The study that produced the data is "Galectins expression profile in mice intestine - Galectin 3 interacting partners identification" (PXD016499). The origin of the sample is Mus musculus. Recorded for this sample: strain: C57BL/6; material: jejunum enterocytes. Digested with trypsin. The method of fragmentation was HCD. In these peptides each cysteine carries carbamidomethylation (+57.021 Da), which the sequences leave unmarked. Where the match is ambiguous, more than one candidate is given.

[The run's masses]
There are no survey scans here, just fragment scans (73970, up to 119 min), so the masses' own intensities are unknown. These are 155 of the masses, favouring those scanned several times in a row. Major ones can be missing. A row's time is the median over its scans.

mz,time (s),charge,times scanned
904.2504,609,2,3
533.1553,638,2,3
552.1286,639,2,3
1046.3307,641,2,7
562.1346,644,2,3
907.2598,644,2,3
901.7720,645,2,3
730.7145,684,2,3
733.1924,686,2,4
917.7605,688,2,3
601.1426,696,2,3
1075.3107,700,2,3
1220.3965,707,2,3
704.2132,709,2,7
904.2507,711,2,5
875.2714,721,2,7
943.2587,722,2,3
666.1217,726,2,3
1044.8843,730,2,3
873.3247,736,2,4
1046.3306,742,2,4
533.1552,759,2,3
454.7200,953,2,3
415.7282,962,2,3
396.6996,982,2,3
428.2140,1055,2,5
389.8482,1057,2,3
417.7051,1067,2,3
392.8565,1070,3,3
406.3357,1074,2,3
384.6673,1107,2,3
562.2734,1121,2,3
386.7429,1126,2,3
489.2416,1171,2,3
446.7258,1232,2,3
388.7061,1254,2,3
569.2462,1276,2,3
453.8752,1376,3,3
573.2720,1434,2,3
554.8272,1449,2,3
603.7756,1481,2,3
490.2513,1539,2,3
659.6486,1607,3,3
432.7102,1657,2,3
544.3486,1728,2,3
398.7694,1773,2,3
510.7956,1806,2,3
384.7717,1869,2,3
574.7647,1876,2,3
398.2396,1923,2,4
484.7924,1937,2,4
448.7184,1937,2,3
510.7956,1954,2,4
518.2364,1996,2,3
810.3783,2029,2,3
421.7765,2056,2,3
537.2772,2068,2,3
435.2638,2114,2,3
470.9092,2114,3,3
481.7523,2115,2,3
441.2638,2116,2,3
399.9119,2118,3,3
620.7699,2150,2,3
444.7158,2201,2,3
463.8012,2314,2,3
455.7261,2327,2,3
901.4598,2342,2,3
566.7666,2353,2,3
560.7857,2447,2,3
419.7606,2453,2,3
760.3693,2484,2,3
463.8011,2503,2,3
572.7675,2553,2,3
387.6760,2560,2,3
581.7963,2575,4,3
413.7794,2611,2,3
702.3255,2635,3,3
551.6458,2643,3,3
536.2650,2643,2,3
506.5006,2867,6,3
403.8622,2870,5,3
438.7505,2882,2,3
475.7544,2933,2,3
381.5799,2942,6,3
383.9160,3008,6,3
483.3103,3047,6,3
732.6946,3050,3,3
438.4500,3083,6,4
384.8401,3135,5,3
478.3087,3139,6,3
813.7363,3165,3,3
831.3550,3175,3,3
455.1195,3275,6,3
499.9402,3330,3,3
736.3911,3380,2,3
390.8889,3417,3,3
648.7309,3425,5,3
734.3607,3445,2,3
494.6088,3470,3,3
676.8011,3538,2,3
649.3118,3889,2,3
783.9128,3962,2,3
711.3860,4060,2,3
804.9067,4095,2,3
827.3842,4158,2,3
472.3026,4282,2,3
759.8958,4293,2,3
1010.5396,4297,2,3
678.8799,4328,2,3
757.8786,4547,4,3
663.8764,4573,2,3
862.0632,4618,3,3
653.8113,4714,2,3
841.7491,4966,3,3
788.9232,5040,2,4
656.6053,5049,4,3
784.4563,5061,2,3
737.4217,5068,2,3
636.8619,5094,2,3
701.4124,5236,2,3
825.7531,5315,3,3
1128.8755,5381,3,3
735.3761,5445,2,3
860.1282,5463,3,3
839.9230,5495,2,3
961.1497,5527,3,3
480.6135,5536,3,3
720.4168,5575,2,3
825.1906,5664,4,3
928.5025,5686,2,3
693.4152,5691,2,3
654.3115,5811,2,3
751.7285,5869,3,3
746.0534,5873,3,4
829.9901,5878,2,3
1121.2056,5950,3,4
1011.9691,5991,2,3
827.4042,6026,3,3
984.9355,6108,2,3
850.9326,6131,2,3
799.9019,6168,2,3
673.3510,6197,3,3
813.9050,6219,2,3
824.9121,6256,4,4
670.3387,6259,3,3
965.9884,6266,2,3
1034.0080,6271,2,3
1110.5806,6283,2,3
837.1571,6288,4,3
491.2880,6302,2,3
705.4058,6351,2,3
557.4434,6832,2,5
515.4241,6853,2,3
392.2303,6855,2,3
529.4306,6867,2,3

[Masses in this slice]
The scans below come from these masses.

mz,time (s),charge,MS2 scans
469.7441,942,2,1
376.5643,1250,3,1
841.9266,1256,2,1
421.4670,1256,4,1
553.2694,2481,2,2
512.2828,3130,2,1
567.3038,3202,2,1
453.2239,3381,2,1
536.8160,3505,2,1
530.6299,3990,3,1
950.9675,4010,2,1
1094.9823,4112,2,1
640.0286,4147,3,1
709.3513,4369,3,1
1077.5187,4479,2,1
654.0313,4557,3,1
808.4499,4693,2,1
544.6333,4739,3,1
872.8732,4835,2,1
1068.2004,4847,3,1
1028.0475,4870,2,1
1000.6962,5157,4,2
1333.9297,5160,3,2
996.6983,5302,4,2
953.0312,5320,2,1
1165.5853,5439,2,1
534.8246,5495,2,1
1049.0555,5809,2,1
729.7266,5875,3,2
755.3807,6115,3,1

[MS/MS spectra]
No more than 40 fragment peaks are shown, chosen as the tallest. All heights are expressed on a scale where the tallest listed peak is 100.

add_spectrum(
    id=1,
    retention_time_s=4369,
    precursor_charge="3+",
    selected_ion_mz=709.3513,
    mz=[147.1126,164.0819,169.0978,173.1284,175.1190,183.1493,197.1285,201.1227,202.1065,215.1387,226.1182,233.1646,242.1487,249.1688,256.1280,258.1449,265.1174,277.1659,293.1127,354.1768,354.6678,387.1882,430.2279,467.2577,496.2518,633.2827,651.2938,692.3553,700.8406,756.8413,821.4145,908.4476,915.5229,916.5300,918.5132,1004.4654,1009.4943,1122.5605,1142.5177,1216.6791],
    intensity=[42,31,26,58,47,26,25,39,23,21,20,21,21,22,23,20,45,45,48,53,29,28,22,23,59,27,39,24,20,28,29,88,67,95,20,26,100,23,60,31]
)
Call: YESSALPAGQLTSLPDYASR (90%)
Annotation: 175.12 (y1), 226.12 (internal-PAG), 265.12 (a2), 293.11 (b2), 354.18 (internal-PAGQ), 354.67 (y6²⁺), 430.23 (internal-QLTS), 467.26 (internal-PAGQL), 496.25 (y4), 633.28 (b6-H2O), 651.29 (b6), 821.41 (y7), 908.45 (y8), 1004.47 (b10), 1009.49 (y9)

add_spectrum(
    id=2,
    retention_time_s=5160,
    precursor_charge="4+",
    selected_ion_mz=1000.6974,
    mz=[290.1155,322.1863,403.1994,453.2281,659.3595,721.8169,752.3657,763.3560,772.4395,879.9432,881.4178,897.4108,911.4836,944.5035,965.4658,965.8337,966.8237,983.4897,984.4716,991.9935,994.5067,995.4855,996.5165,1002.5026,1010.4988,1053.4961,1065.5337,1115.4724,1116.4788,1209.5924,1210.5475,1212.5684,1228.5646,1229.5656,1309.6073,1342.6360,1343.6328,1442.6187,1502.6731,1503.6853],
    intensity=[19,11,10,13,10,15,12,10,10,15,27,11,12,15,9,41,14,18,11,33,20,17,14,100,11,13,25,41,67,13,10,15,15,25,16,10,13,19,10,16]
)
Call: M[+15.9949]AAISESNINLCGSHCGVSIGEDGPSQM[+15.9949]ALEDLAMFR (90%)
Annotation: 290.12 (b3), 322.19 (y2), 403.20 (b4), 453.23 (y3), 752.37 (y6), 881.42 (y7), 994.51 (y8), 1065.53 (y9), 1212.57 (y10)

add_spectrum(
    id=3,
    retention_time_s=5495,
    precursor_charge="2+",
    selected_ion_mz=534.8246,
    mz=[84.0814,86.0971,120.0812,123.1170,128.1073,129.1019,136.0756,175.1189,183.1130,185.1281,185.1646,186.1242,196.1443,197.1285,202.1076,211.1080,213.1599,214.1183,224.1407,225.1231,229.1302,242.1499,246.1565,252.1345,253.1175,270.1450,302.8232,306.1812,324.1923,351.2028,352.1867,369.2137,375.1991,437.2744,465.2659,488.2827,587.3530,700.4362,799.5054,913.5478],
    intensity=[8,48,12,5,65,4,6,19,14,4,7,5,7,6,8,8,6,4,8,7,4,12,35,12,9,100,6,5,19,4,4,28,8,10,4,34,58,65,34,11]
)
Call: [+42.0106]-INVLVLEAR (75%) or other (25%)
Annotation: 86.10 (Imm-L/I), 128.11 (a1), 175.12 (y1), 185.16 (internal-VL-CO), 186.12 (internal-NV-CO), 213.16 (internal-VL), 214.12 (internal-NV), 229.13 (y2-NH3), 242.15 (a2), 246.16 (y2), 252.13 (b2-H2O), 253.12 (b2-NH3), 270.15 (b2), 351.20 (b3-H2O), 352.19 (b3-NH3), 369.21 (b3), 375.20 (y3), 488.28 (y4), 587.35 (y5), 700.44 (y6), 799.51 (y7), 913.55 (y8)

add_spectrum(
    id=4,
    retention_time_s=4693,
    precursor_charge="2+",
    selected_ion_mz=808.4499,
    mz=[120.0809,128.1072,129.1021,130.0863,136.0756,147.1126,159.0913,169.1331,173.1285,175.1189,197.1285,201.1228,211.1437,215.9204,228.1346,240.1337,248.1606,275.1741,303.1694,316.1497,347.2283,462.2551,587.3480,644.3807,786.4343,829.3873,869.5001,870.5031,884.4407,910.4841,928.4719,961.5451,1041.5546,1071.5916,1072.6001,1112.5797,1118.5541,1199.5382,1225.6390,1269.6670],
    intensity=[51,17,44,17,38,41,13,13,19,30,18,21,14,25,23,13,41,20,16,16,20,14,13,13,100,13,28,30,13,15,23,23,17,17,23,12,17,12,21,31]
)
Call: [+26.0157]-TSDRLETVILDVTK (30%) or other (70%)
Annotation: 129.10 (y1-H2O), 130.09 (y1-NH3), 147.11 (y1), 248.16 (y2), 316.15 (internal-DVT), 347.23 (y3), 462.26 (y4), 928.47 (b8), 1041.55 (b9), 1269.67 (b11)

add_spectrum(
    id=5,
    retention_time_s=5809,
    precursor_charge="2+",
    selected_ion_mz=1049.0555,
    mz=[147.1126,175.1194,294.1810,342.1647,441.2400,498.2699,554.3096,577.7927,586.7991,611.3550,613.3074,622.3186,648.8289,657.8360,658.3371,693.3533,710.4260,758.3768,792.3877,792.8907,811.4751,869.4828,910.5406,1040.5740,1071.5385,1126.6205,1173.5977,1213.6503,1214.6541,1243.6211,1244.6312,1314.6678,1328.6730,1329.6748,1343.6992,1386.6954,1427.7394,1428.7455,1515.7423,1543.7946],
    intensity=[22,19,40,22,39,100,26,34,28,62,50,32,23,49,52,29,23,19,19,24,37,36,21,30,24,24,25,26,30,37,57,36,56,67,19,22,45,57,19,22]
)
Call: [+42.0106]-LEGVLAEVAQHYQDTLIR (40%) or other (60%)
Annotation: 175.12 (y1), 342.16 (b3), 441.24 (b4), 554.31 (b5), 586.80 (b11-NH3²⁺), 869.48 (y15-H2O²⁺), 1173.60 (y9), 1244.63 (y10), 1343.70 (y11), 1543.79 (y13)

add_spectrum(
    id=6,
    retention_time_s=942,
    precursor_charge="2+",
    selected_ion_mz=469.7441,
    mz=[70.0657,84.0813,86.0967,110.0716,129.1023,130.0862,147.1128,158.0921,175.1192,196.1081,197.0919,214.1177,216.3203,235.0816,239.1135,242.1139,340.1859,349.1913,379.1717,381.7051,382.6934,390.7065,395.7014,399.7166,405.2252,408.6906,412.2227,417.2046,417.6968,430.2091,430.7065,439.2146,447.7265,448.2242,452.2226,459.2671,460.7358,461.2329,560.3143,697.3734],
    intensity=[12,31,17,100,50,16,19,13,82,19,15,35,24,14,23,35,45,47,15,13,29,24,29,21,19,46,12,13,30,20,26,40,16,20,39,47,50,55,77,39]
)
Call: [+26.0157]-NTHTGQVR (85%) or other (15%)
Annotation: 110.07 (Imm-H), 158.09 (y1-NH3), 175.12 (y1), 214.12 (a2), 239.11 (internal-TH), 242.11 (b2), 340.19 (y6-H2O²⁺), 349.19 (y6²⁺), 379.17 (b3), 382.69 (b7²⁺), 390.71 (y7-H2O²⁺), 399.72 (y7²⁺), 459.27 (y4), 460.74 (parent-H2O²⁺), 461.23 (parent-NH3²⁺), 560.31 (y5), 697.37 (y6)

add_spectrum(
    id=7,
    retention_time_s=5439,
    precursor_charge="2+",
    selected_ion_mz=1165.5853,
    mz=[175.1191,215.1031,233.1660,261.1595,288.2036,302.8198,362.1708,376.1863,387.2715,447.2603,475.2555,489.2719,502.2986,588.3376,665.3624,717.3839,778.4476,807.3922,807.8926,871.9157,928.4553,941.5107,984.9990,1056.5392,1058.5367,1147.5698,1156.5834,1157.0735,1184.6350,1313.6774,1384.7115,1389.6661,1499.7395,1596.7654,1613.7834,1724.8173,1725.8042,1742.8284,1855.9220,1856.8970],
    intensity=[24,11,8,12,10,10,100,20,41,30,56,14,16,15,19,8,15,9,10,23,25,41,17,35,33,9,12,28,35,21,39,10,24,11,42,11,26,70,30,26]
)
Call: VDFLIENDAEKDYLYDVLR (99%)
Annotation: 175.12 (y1), 215.10 (b2), 233.17 (internal-FL-CO), 261.16 (internal-FL), 288.20 (y2), 362.17 (b3), 376.19 (internal-DFL), 387.27 (y3), 447.26 (a4), 475.26 (b4), 489.27 (internal-DFLI), 502.30 (y4), 588.34 (b5), 665.36 (y5), 717.38 (b6), 778.45 (y6), 807.39 (y13²⁺), 807.89 (y13²⁺ 13C), 871.92 (y14²⁺), 928.46 (y15²⁺), 941.51 (y7), 985.00 (y16²⁺), 1056.54 (y8), 1058.54 (y17²⁺), 1156.58 (parent-H2O²⁺), 1157.07 (parent-NH3²⁺), 1184.64 (y9), 1313.68 (y10), 1384.71 (y11), 1389.67 (b12), 1499.74 (y12), 1596.77 (y13-NH3), 1613.78 (y13), 1724.82 (y14-H2O), 1725.80 (y14-NH3), 1742.83 (y14), 1855.92 (y15)

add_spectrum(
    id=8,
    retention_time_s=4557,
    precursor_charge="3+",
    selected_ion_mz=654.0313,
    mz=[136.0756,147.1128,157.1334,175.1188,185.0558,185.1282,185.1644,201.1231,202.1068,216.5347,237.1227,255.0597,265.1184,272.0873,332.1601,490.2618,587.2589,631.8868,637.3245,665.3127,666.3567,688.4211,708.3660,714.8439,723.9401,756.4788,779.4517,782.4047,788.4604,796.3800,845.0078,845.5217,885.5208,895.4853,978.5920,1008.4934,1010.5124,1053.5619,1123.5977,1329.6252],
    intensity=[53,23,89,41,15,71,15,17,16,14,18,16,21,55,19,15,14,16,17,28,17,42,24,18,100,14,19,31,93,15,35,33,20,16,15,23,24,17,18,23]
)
Call: no reliable match

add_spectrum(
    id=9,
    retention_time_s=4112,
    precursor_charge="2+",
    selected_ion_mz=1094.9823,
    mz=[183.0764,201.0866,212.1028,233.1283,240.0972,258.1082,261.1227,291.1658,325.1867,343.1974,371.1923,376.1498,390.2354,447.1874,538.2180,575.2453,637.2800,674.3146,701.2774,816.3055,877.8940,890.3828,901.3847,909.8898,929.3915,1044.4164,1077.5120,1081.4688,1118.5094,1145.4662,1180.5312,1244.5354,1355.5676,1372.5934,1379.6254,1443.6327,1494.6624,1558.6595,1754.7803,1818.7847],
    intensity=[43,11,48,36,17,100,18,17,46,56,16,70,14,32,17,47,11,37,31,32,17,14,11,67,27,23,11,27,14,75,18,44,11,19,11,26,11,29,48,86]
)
Call: EAGIPYDAQVTDIDYM[+15.9949]EDK (99%)
Annotation: 183.08 (b2-H2O), 201.09 (b2), 233.13 (internal-PY-CO), 240.10 (b3-H2O), 258.11 (b3), 261.12 (internal-PY), 343.20 (a4), 371.19 (b4), 376.15 (internal-PYD), 447.19 (internal-PYDA), 538.22 (y4), 575.25 (internal-PYDAQ), 637.28 (y5-CH4SO), 674.31 (internal-PYDAQV), 701.28 (y5), 816.31 (y6), 877.89 (y15-CH4SO²⁺), 901.38 (y15-NH3²⁺), 909.89 (y15²⁺), 929.39 (y7), 1044.42 (y8), 1081.47 (y9-CH4SO), 1145.47 (y9), 1180.53 (y10-CH4SO), 1244.54 (y10), 1355.57 (y11-NH3), 1372.59 (y11), 1379.63 (y12-CH4SO), 1443.63 (y12), 1494.66 (y13-CH4SO), 1558.66 (y13), 1754.78 (y15-CH4SO), 1818.78 (y15)

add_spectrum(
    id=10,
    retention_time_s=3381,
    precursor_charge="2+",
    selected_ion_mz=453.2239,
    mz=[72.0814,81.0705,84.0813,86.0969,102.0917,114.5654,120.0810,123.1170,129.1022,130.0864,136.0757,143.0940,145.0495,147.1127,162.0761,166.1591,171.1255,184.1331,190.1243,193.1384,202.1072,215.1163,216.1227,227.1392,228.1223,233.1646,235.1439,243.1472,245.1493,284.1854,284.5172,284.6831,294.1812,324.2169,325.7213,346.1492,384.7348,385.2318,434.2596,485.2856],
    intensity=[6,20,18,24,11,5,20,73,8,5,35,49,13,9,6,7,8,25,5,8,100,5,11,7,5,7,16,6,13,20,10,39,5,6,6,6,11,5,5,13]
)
Call: YVSDFFK (90%)
Annotation: 72.08 (Imm-V), 84.08 (Imm-K-NH3), 120.08 (Imm-F), 129.10 (y1-H2O), 130.09 (y1-NH3), 136.08 (Imm-Y), 147.11 (y1), 235.14 (a2), 294.18 (y2)

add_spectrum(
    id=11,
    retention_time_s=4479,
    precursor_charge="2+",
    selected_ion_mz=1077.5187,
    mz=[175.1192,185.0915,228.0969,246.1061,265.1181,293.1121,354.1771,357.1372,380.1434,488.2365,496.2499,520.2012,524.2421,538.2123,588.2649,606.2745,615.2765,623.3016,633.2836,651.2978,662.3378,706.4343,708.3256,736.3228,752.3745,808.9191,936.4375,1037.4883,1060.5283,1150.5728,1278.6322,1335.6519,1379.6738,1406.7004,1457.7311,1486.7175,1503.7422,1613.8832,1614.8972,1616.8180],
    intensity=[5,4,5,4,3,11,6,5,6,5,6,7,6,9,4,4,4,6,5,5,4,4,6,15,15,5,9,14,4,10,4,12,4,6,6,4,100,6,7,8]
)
Against scan 1, this peptide measures about 27.99 Da heavier. The peaks in common include scan 1's b2, b6 and y1. Moved by the same mass: scan 1's y4 to 524.24, y8 to 936.44, y9 to 1037.49.
Call: YESSALPAGQLTSLPDYAS[+27.9949]R (70%) or YESSALPAGQLTS[+27.9949]LPDYASR (15%) or other (15%)
Annotation, taking the likeliest candidate: 175.12 (y1), 228.10 (internal-SSA-H2O), 246.11 (internal-SSA), 265.12 (a2), 293.11 (b2), 354.18 (internal-PAGQ), 380.14 (b3), 520.20 (b5-H2O), 524.24 (y4), 538.21 (b5), 623.30 (a6), 633.28 (b6-H2O), 651.30 (b6), 736.32 (y6), 752.37 (y14²⁺), 808.92 (y15²⁺), 936.44 (y8), 1037.49 (y9), 1150.57 (y10), 1278.63 (y11), 1335.65 (y12), 1406.70 (y13), 1486.72 (y14-NH3), 1503.74 (y14), 1616.82 (y15)

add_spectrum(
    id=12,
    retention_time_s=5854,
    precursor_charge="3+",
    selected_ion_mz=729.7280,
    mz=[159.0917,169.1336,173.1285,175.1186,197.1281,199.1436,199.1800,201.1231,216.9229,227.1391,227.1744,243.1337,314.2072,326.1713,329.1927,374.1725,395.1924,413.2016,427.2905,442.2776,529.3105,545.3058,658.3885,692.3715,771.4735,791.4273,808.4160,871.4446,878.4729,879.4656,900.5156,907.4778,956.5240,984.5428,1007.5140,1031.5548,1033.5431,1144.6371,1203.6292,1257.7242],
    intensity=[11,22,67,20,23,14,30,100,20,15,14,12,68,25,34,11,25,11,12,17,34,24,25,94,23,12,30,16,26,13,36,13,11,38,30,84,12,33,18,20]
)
Call: [+42.0106]-DLDKPFLLPVESVYSIPGR (70%) or other (30%)
Annotation: 175.12 (y1), 243.13 (a2), 326.17 (internal-PVE), 329.19 (y3), 413.20 (internal-PVES), 442.28 (y4), 529.31 (y5), 692.37 (y6), 791.43 (y7), 871.44 (b7), 878.47 (y8), 984.54 (b8), 1007.51 (y9), 1203.63 (y11)

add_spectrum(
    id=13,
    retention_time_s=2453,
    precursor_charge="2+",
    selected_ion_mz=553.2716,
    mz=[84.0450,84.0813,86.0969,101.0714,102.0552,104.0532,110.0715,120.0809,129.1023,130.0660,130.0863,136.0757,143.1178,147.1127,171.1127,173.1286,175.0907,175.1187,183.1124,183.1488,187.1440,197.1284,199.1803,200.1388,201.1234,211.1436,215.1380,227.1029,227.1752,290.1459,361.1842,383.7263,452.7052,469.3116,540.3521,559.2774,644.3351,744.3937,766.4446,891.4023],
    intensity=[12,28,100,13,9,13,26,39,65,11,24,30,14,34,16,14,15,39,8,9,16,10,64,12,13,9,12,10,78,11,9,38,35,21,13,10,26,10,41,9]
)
Call: no peptide assigned

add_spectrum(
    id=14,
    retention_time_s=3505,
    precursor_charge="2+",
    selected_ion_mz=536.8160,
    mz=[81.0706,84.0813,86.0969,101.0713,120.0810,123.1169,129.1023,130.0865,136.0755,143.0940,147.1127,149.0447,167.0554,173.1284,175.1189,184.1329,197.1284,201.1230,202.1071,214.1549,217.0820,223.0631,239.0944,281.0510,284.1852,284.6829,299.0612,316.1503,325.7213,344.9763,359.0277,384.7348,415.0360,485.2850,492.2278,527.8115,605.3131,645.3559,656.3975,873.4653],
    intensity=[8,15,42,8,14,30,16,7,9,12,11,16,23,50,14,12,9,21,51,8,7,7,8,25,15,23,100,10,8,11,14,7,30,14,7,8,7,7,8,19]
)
Call: QLLLLSEEK (90%)
Annotation: 84.08 (Imm-K-NH3), 86.10 (Imm-L/I), 101.07 (a1), 129.10 (y1-H2O), 130.09 (y1-NH3), 147.11 (y1), 214.15 (a2), 492.23 (y4), 527.81 (parent-H2O²⁺), 605.31 (y5)

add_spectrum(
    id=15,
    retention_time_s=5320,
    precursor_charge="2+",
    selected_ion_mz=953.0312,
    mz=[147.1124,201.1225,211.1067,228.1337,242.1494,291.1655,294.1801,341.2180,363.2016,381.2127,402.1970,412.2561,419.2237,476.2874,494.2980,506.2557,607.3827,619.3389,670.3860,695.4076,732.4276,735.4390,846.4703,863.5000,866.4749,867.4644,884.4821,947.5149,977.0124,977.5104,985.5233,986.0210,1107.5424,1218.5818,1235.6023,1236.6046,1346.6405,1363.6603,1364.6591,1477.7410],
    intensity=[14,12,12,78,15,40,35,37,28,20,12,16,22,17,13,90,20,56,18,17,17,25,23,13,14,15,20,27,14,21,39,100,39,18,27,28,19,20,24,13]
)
Call: VIYTLSALSWTPIAQNK (60%) or other (40%)
Annotation: 147.11 (y1), 670.39 (y6)
Another precursor seems to contribute: VQLATSIGNPPVSLLQQCTNILSQGSK/3 at m/z 951.84, with 228.13 (b2), 291.17 (y3), 341.22 (b3), 412.26 (b4), 419.22 (y4), 506.26 (y5), 619.34 (y6), 732.43 (y7), 846.47 (y8), 884.48 (b9), 947.51 (y9), 1107.54 (y10), 1235.60 (y11), 1363.66 (y12)

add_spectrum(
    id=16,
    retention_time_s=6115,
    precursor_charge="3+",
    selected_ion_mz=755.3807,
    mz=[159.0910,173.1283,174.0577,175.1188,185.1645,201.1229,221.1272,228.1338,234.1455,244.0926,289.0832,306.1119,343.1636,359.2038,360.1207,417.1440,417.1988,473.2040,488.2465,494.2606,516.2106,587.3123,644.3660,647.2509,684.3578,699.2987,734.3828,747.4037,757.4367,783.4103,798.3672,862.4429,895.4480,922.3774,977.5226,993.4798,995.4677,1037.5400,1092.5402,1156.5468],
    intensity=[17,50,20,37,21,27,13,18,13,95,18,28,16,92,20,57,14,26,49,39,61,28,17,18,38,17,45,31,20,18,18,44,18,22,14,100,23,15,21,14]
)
Call: no confident match

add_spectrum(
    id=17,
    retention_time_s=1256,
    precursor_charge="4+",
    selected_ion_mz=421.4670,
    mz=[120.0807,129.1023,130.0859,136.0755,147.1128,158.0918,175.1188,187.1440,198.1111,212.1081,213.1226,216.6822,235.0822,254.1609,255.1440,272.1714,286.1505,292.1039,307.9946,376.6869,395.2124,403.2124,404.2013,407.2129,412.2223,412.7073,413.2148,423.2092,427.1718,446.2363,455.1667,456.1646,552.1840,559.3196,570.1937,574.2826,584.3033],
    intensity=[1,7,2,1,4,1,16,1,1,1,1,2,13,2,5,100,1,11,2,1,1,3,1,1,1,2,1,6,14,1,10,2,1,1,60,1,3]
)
Call: REHLTDEDKLNNAK (90%)
Annotation: 129.10 (y1-H2O), 130.09 (y1-NH3), 147.11 (y1), 212.11 (b3²⁺), 286.15 (b2), 376.69 (b6²⁺), 395.21 (a3), 413.21 (b10³⁺), 423.21 (b3), 446.24 (y4), 559.32 (y5), 574.28 (y10²⁺)

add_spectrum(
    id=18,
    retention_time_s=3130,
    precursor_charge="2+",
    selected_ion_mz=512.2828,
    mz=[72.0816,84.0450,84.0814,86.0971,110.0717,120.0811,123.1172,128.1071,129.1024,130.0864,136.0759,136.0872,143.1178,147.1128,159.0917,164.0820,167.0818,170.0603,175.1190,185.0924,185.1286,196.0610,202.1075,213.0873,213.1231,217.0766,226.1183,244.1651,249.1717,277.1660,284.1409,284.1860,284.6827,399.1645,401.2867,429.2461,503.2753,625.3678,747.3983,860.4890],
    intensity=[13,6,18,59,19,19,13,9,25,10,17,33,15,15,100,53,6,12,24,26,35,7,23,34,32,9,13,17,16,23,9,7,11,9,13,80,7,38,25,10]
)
Call: [+26.0157]-HLSSGDLLR (85%) or other (15%)
Annotation: 86.10 (Imm-L/I), 110.07 (Imm-H), 136.09 (a1), 164.08 (b1), 175.12 (y1), 226.12 (b4²⁺), 249.17 (a2), 277.17 (b2), 401.29 (y3), 503.28 (parent-H2O²⁺), 747.40 (y7), 860.49 (y8)

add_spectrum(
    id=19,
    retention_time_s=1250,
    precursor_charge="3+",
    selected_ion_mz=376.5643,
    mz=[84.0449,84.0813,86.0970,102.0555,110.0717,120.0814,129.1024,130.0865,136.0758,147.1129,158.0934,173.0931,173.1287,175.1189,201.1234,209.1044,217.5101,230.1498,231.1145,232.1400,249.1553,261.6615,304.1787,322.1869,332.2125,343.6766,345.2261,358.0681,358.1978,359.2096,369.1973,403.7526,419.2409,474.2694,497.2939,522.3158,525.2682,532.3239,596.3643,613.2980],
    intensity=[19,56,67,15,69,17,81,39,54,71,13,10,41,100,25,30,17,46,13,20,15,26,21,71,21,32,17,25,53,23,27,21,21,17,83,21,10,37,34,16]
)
Call: HALPLVGHRK (99%)
Annotation: 84.08 (Imm-K-NH3), 86.10 (Imm-L/I), 110.07 (Imm-H), 129.10 (y1-H2O), 130.09 (y1-NH3), 147.11 (y1), 209.10 (b2), 249.16 (y4²⁺), 304.18 (b3-H2O), 322.19 (b3), 403.75 (y7²⁺), 419.24 (b4), 497.29 (y4), 532.32 (b5), 596.36 (y5)

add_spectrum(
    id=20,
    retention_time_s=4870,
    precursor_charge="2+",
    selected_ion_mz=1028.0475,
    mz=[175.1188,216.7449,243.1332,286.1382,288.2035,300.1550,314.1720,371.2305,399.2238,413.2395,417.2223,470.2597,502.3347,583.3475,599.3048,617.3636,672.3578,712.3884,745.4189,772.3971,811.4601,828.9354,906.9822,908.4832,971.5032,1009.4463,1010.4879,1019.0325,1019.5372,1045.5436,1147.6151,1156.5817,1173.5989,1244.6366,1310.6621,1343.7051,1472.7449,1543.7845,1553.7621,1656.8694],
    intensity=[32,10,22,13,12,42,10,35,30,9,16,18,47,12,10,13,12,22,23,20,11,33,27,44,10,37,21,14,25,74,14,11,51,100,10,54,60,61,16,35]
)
Call: LEGVLAEVAQHYQDTLIR (99%)
Annotation: 175.12 (y1), 243.13 (b2), 286.14 (internal-EGV), 288.20 (y2), 300.16 (b3), 314.17 (internal-LAE), 371.23 (a4), 399.22 (b4), 413.24 (internal-VLAE), 502.33 (y4), 583.35 (b6), 617.36 (y5), 672.36 (y11²⁺), 712.39 (b7), 745.42 (y6), 772.40 (y13²⁺), 811.46 (b8), 828.94 (y14²⁺), 906.98 (y16²⁺), 908.48 (y7), 971.50 (y17²⁺), 1019.03 (parent-H2O²⁺), 1019.54 (parent-NH3²⁺), 1045.54 (y8), 1147.62 (b11), 1156.58 (y9-NH3), 1173.60 (y9), 1244.64 (y10), 1310.66 (b12), 1343.71 (y11), 1472.74 (y12), 1543.78 (y13), 1553.76 (b14), 1656.87 (y14)

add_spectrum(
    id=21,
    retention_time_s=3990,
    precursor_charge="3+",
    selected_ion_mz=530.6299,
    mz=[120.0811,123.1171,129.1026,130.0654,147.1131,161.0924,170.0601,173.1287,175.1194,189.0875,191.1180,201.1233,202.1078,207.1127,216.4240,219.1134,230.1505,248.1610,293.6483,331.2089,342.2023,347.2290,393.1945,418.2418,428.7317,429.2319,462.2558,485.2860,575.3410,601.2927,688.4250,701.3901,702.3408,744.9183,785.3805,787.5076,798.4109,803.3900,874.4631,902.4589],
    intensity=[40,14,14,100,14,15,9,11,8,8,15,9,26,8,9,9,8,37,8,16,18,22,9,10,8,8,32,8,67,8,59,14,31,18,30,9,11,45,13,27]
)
Call: TSDRLETVILDVTK (99%)
Annotation: 129.10 (y1-H2O), 147.11 (y1), 161.09 (a2), 173.13 (internal-TV-CO), 189.09 (b2), 201.12 (internal-TV), 230.15 (y2-H2O), 248.16 (y2), 342.20 (internal-ILD), 347.23 (y3), 393.19 (b7-H2O²⁺), 429.23 (internal-LDVT), 462.26 (y4), 575.34 (y5), 688.43 (y6), 702.34 (b6), 744.92 (y13²⁺), 785.38 (b7-H2O), 803.39 (b7), 874.46 (a8), 902.46 (b8)

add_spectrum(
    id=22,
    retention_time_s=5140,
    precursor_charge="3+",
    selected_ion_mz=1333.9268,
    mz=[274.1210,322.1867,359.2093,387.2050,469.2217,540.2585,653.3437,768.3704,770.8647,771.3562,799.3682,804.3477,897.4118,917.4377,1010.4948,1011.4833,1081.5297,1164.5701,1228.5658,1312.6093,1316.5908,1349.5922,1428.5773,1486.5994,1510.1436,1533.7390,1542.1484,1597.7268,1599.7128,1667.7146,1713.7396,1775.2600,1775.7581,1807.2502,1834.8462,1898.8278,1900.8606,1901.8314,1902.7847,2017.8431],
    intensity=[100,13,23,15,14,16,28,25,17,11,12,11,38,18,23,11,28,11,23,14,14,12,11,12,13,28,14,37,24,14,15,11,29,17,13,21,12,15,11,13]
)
Call: MAAISESNINLCGSHCGVSIGEDGPSQM[+15.9949]ALEDLAM[+15.9949]FR (90%)
Annotation: 274.12 (b3), 322.19 (y2), 359.21 (a4), 387.21 (b4), 469.22 (y3), 540.26 (y4), 653.34 (y5), 768.37 (y6), 770.86 (y13²⁺), 799.37 (y14²⁺), 804.35 (b8), 897.41 (y7), 917.44 (b9), 1010.49 (y8), 1081.53 (y9), 1164.57 (y10-CH4SO), 1228.57 (y10), 1533.74 (y14-CH4SO), 1597.73 (y14), 1898.83 (y17), 1901.83 (b18)

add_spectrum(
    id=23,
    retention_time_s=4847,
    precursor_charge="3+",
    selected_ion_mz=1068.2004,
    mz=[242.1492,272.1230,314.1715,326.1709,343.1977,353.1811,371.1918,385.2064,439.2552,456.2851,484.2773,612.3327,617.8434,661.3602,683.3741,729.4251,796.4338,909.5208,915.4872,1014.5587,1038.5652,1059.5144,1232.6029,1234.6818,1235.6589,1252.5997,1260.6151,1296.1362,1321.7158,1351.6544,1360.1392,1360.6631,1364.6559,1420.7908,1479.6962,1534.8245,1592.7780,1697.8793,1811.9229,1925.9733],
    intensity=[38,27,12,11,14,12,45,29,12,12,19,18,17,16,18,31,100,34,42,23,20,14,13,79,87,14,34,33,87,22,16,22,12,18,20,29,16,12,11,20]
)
Call: VAAELQAGTCYINNYNVSPVELPFGGYKK (99%)
Annotation: 242.15 (b3), 272.12 (internal-AAE), 314.17 (internal-AEL), 326.17 (internal-PVE), 343.20 (a4), 353.18 (b4-H2O), 371.19 (b4), 385.21 (internal-AAEL), 439.26 (internal-PVEL), 484.28 (b5), 612.33 (b6), 617.84 (y11²⁺), 661.36 (y12²⁺), 683.37 (b7), 796.43 (y7), 909.52 (y8), 1038.57 (y9), 1234.68 (y11), 1260.62 (y22²⁺), 1296.14 (y23²⁺), 1321.72 (y12), 1351.65 (y24-NH3²⁺), 1420.79 (y13), 1534.82 (y14), 1697.88 (y15), 1811.92 (y16), 1925.97 (y17)

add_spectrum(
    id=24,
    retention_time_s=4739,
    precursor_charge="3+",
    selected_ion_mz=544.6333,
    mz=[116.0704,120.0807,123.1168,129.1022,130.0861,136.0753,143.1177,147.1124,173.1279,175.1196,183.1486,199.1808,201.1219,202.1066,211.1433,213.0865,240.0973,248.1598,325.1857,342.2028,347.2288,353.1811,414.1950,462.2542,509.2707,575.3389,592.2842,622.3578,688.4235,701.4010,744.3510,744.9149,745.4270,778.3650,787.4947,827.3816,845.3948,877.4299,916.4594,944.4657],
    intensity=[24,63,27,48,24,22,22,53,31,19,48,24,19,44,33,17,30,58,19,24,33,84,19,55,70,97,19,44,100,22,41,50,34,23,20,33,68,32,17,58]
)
Against scan 21, the neutral mass is about 42.01 Da heavier. The peaks in common include that scan's y1, y2, y3, y4, y5, y6 and y13²⁺. Moved by the same mass: scan 21's b6 to 744.35, b7 to 845.39, b8 to 944.47.
Call: [+42.0106]-TSDRLETVILDVTK (85%) or other (15%)
Annotation: 116.07 (a1), 129.10 (y1-H2O), 130.09 (y1-NH3), 147.11 (y1), 173.13 (internal-TV-CO), 201.12 (internal-TV), 213.09 (b2-H2O), 248.16 (y2), 342.20 (internal-ILD), 347.23 (y3), 414.20 (b7-H2O²⁺), 462.25 (y4), 575.34 (y5), 688.42 (y6), 701.40 (y12²⁺), 744.35 (b6), 744.91 (y13²⁺), 787.49 (y7), 827.38 (b7-H2O), 845.39 (b7), 944.47 (b8)

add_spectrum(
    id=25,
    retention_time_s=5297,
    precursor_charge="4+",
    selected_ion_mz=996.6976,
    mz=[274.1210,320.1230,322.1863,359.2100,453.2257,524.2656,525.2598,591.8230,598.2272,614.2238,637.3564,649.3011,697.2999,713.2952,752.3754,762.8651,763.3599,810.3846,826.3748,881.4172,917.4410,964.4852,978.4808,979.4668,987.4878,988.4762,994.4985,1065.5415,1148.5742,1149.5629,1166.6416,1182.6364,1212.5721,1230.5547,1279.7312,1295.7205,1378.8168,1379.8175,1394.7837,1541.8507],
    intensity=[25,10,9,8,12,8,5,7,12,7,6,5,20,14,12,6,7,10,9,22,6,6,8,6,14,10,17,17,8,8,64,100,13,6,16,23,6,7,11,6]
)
Against scan 22, this peptide measures about 16.00 Da lighter. The peaks in common include that scan's b3, b9 and y2. Moved by the same mass: that scan's y3 to 453.23, y4 to 524.27, y5 to 637.36, y6 to 752.38, y7 to 881.42.
Call: MAAISESNINLCGSHCGVSIGEDGPSQM[+15.9949]ALEDLAMFR (90%)
Annotation: 274.12 (b3), 322.19 (y2), 453.23 (y3), 524.27 (y4), 637.36 (y5), 752.38 (y6), 762.87 (y13²⁺), 763.36 (y13²⁺ 13C), 881.42 (y7), 917.44 (b9), 994.50 (y8), 1065.54 (y9), 1148.57 (y10-CH4SO), 1212.57 (y10)
Another precursor seems to contribute: GDFM[+15.9949]FVIPALQVAHFQR/2 at m/z 996.51, with 320.12 (b3), 614.22 (b5), 713.30 (b6), 826.37 (b7), 1166.64 (y10), 1279.73 (y11)

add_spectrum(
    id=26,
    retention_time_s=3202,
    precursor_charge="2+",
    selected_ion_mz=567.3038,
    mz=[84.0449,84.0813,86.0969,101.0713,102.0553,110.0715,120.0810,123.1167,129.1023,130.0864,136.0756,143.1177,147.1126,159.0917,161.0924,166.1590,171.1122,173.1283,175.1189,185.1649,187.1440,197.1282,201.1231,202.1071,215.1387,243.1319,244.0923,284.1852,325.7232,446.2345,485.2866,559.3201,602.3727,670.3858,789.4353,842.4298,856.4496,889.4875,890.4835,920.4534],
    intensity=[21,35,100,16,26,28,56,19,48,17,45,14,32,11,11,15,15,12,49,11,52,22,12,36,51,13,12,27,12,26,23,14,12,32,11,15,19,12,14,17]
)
Call: LM[+15.9949]KEGLEAAR (40%) or other (60%)
Annotation: 84.04 (Imm-E-H2O), 84.08 (Imm-K-NH3), 86.10 (Imm-L/I), 102.06 (Imm-E), 175.12 (y1), 197.13 (b2-CH4SO), 446.23 (y4), 559.32 (y5), 856.45 (y8-NH3)

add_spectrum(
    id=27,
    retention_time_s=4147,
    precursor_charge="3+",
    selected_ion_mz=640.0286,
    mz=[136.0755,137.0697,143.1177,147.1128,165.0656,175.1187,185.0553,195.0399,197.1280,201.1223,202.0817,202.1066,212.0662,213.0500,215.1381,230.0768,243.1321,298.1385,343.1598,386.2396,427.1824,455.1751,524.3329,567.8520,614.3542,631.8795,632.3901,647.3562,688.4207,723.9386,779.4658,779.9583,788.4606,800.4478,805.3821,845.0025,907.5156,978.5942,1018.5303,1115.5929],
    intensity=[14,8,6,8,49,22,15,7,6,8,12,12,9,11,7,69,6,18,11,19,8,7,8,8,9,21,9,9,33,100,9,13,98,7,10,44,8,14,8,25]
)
Call: DNLEALQRPMLLHLVR (99%)
Annotation: 175.12 (y1), 202.08 (a2), 212.07 (b2-H2O), 213.05 (b2-NH3), 215.14 (internal-LE-CO), 230.08 (b2), 243.13 (internal-LE), 343.16 (b3), 455.18 (b4-NH3), 524.33 (y4), 567.85 (y9²⁺), 631.88 (y10²⁺), 688.42 (y11²⁺), 723.94 (y12²⁺), 788.46 (y13²⁺), 845.00 (y14²⁺), 978.59 (y8)

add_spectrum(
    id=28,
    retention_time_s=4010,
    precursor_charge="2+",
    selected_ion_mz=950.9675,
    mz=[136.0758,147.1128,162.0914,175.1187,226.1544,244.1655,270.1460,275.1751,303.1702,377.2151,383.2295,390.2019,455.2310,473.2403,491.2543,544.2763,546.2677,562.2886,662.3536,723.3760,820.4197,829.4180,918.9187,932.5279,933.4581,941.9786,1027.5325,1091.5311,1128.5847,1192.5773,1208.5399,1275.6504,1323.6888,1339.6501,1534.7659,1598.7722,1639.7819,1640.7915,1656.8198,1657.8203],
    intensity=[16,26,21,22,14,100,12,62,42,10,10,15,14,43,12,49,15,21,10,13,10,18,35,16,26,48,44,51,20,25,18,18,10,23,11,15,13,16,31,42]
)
Call: [+26.0157]-IYSTAFTPM[+15.9949]YHAVTTR (75%) or [+26.0157]-IYSTAFTPMYH[+15.9949]AVTTR (10%) or other (15%)
Annotation, taking the likeliest candidate: 136.08 (Imm-Y), 175.12 (y1), 275.18 (a2), 303.17 (b2), 377.22 (y3), 390.20 (b3), 473.24 (b4-H2O), 491.25 (b4), 544.28 (b5-H2O), 546.27 (y9²⁺), 562.29 (b5), 1027.53 (y9-CH4SO), 1091.53 (y9), 1128.58 (y10-CH4SO), 1192.58 (y10), 1275.65 (y11-CH4SO), 1339.65 (y11), 1534.77 (y14-CH4SO), 1598.77 (y14)

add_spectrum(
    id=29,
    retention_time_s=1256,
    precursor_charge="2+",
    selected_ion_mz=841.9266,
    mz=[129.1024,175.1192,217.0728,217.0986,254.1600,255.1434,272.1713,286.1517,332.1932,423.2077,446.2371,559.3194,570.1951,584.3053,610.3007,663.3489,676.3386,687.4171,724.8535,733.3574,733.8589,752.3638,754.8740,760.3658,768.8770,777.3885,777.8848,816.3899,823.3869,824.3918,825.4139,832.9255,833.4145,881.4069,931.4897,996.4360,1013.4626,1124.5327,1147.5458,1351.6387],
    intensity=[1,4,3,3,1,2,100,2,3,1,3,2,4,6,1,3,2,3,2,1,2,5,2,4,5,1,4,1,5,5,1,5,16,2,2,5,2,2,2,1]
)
The same neutral mass as scan 17, at another charge and at about the same time. The peaks in common include scan 17's b2, b3, y4 and y5.
Call: REHLTDEDKLNNAK (99%)
Annotation: 129.10 (y1-H2O), 286.15 (b2), 332.19 (y3), 423.21 (b3), 446.24 (y4), 559.32 (y5), 610.30 (b10-H2O²⁺), 676.34 (b11²⁺), 687.42 (y6), 724.85 (b12-NH3²⁺), 733.36 (b12²⁺), 733.86 (b12²⁺ 13C), 752.36 (b6), 754.87 (y13-H2O²⁺), 760.37 (b13-NH3²⁺), 768.88 (b13²⁺), 832.93 (parent-H2O²⁺), 833.41 (parent-NH3²⁺), 881.41 (b7), 931.49 (y8), 996.44 (b8), 1124.53 (b9), 1147.55 (y10), 1351.64 (b11)

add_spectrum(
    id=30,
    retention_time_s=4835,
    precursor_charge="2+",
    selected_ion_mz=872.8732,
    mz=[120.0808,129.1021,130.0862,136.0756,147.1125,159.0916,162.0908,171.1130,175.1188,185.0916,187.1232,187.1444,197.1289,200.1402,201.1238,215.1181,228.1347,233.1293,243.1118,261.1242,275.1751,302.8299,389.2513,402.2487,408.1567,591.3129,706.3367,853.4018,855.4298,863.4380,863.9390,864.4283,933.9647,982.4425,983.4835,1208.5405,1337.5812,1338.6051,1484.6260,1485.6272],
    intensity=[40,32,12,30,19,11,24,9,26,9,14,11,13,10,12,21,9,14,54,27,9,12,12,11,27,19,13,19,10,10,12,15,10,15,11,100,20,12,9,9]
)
Call: [+42.0106]-FAM[+15.9949]EPEEFDSDTLR (85%) or other (15%)
Annotation: 120.08 (Imm-F), 162.09 (a1), 175.12 (y1), 233.13 (a2), 243.11 (b2-H2O), 261.12 (b2), 389.25 (y3), 408.16 (b3), 591.31 (y5), 706.34 (y6), 853.40 (y7), 982.44 (y8), 1208.54 (y10), 1337.58 (y11), 1484.63 (y12), 1485.63 (y12 13C)

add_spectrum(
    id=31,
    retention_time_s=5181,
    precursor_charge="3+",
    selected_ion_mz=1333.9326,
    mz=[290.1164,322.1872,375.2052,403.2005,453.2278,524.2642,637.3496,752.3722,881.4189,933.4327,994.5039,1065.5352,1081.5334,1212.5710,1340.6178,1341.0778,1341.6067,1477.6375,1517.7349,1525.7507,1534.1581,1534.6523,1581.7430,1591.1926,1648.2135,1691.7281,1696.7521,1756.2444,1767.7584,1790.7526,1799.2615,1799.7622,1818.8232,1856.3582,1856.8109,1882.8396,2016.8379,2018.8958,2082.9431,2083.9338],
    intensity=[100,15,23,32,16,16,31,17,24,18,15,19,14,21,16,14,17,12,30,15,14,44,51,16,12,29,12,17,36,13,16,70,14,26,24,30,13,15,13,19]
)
The same neutral mass as scan 2, at another charge and at about the same time. The peaks in common include scan 2's b4, y2, y3, y6, y7, y8, y9 and y10.
Call: M[+15.9949]AAISESNINLCGSHCGVSIGEDGPSQM[+15.9949]ALEDLAMFR (90%)
Annotation: 290.12 (b3), 322.19 (y2), 375.21 (a4), 403.20 (b4), 453.23 (y3), 524.26 (y4), 637.35 (y5), 752.37 (y6), 881.42 (y7), 933.43 (b9), 994.50 (y8), 1065.54 (y9), 1212.57 (y10), 1340.62 (y11), 1517.73 (y14-CH4SO), 1534.16 (y28²⁺), 1534.65 (y28²⁺ 13C), 1581.74 (y14), 1696.75 (y15), 1790.75 (y33-NH3²⁺), 1799.26 (y33²⁺), 1818.82 (y17-CH4SO), 1882.84 (y17), 2082.94 (y19), 2083.93 (y19 13C)

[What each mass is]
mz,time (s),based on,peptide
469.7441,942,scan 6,[+26.0157]-NTHTGQVR
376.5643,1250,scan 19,HALPLVGHRK
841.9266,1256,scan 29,REHLTDEDKLNNAK
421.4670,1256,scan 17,REHLTDEDKLNNAK
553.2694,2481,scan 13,no label
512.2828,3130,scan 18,[+26.0157]-HLSSGDLLR
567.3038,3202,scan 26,LM[+15.9949]KEGLEAAR (only a guess)
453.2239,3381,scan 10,YVSDFFK
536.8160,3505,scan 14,QLLLLSEEK
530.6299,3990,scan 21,TSDRLETVILDVTK
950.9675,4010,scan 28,[+26.0157]-IYSTAFTPM[+15.9949]YHAVTTR (site uncertain)
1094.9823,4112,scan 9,EAGIPYDAQVTDIDYM[+15.9949]EDK
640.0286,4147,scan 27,DNLEALQRPMLLHLVR
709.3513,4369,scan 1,YESSALPAGQLTSLPDYASR
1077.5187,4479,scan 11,YESSALPAGQLTSLPDYAS[+27.9949]R (uncertain)
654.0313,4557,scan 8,no label
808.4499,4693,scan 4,[+26.0157]-TSDRLETVILDVTK (only a guess)
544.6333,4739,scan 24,[+42.0106]-TSDRLETVILDVTK
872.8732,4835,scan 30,[+42.0106]-FAM[+15.9949]EPEEFDSDTLR
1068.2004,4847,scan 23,VAAELQAGTCYINNYNVSPVELPFGGYKK
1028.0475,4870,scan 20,LEGVLAEVAQHYQDTLIR
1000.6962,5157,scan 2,M[+15.9949]AAISESNINLCGSHCGVSIGEDGPSQM[+15.9949]ALEDLAMFR
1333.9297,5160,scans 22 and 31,MAAISESNINLCGSHCGVSIGEDGPSQM[+15.9949]ALEDLAM[+15.9949]FR
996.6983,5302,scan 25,MAAISESNINLCGSHCGVSIGEDGPSQM[+15.9949]ALEDLAMFR
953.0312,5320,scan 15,VIYTLSALSWTPIAQNK (uncertain)
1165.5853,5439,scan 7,VDFLIENDAEKDYLYDVLR
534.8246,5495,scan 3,[+42.0106]-INVLVLEAR (uncertain)
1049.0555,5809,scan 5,[+42.0106]-LEGVLAEVAQHYQDTLIR (only a guess)
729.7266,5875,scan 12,[+42.0106]-DLDKPFLLPVESVYSIPGR (uncertain)
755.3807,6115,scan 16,no label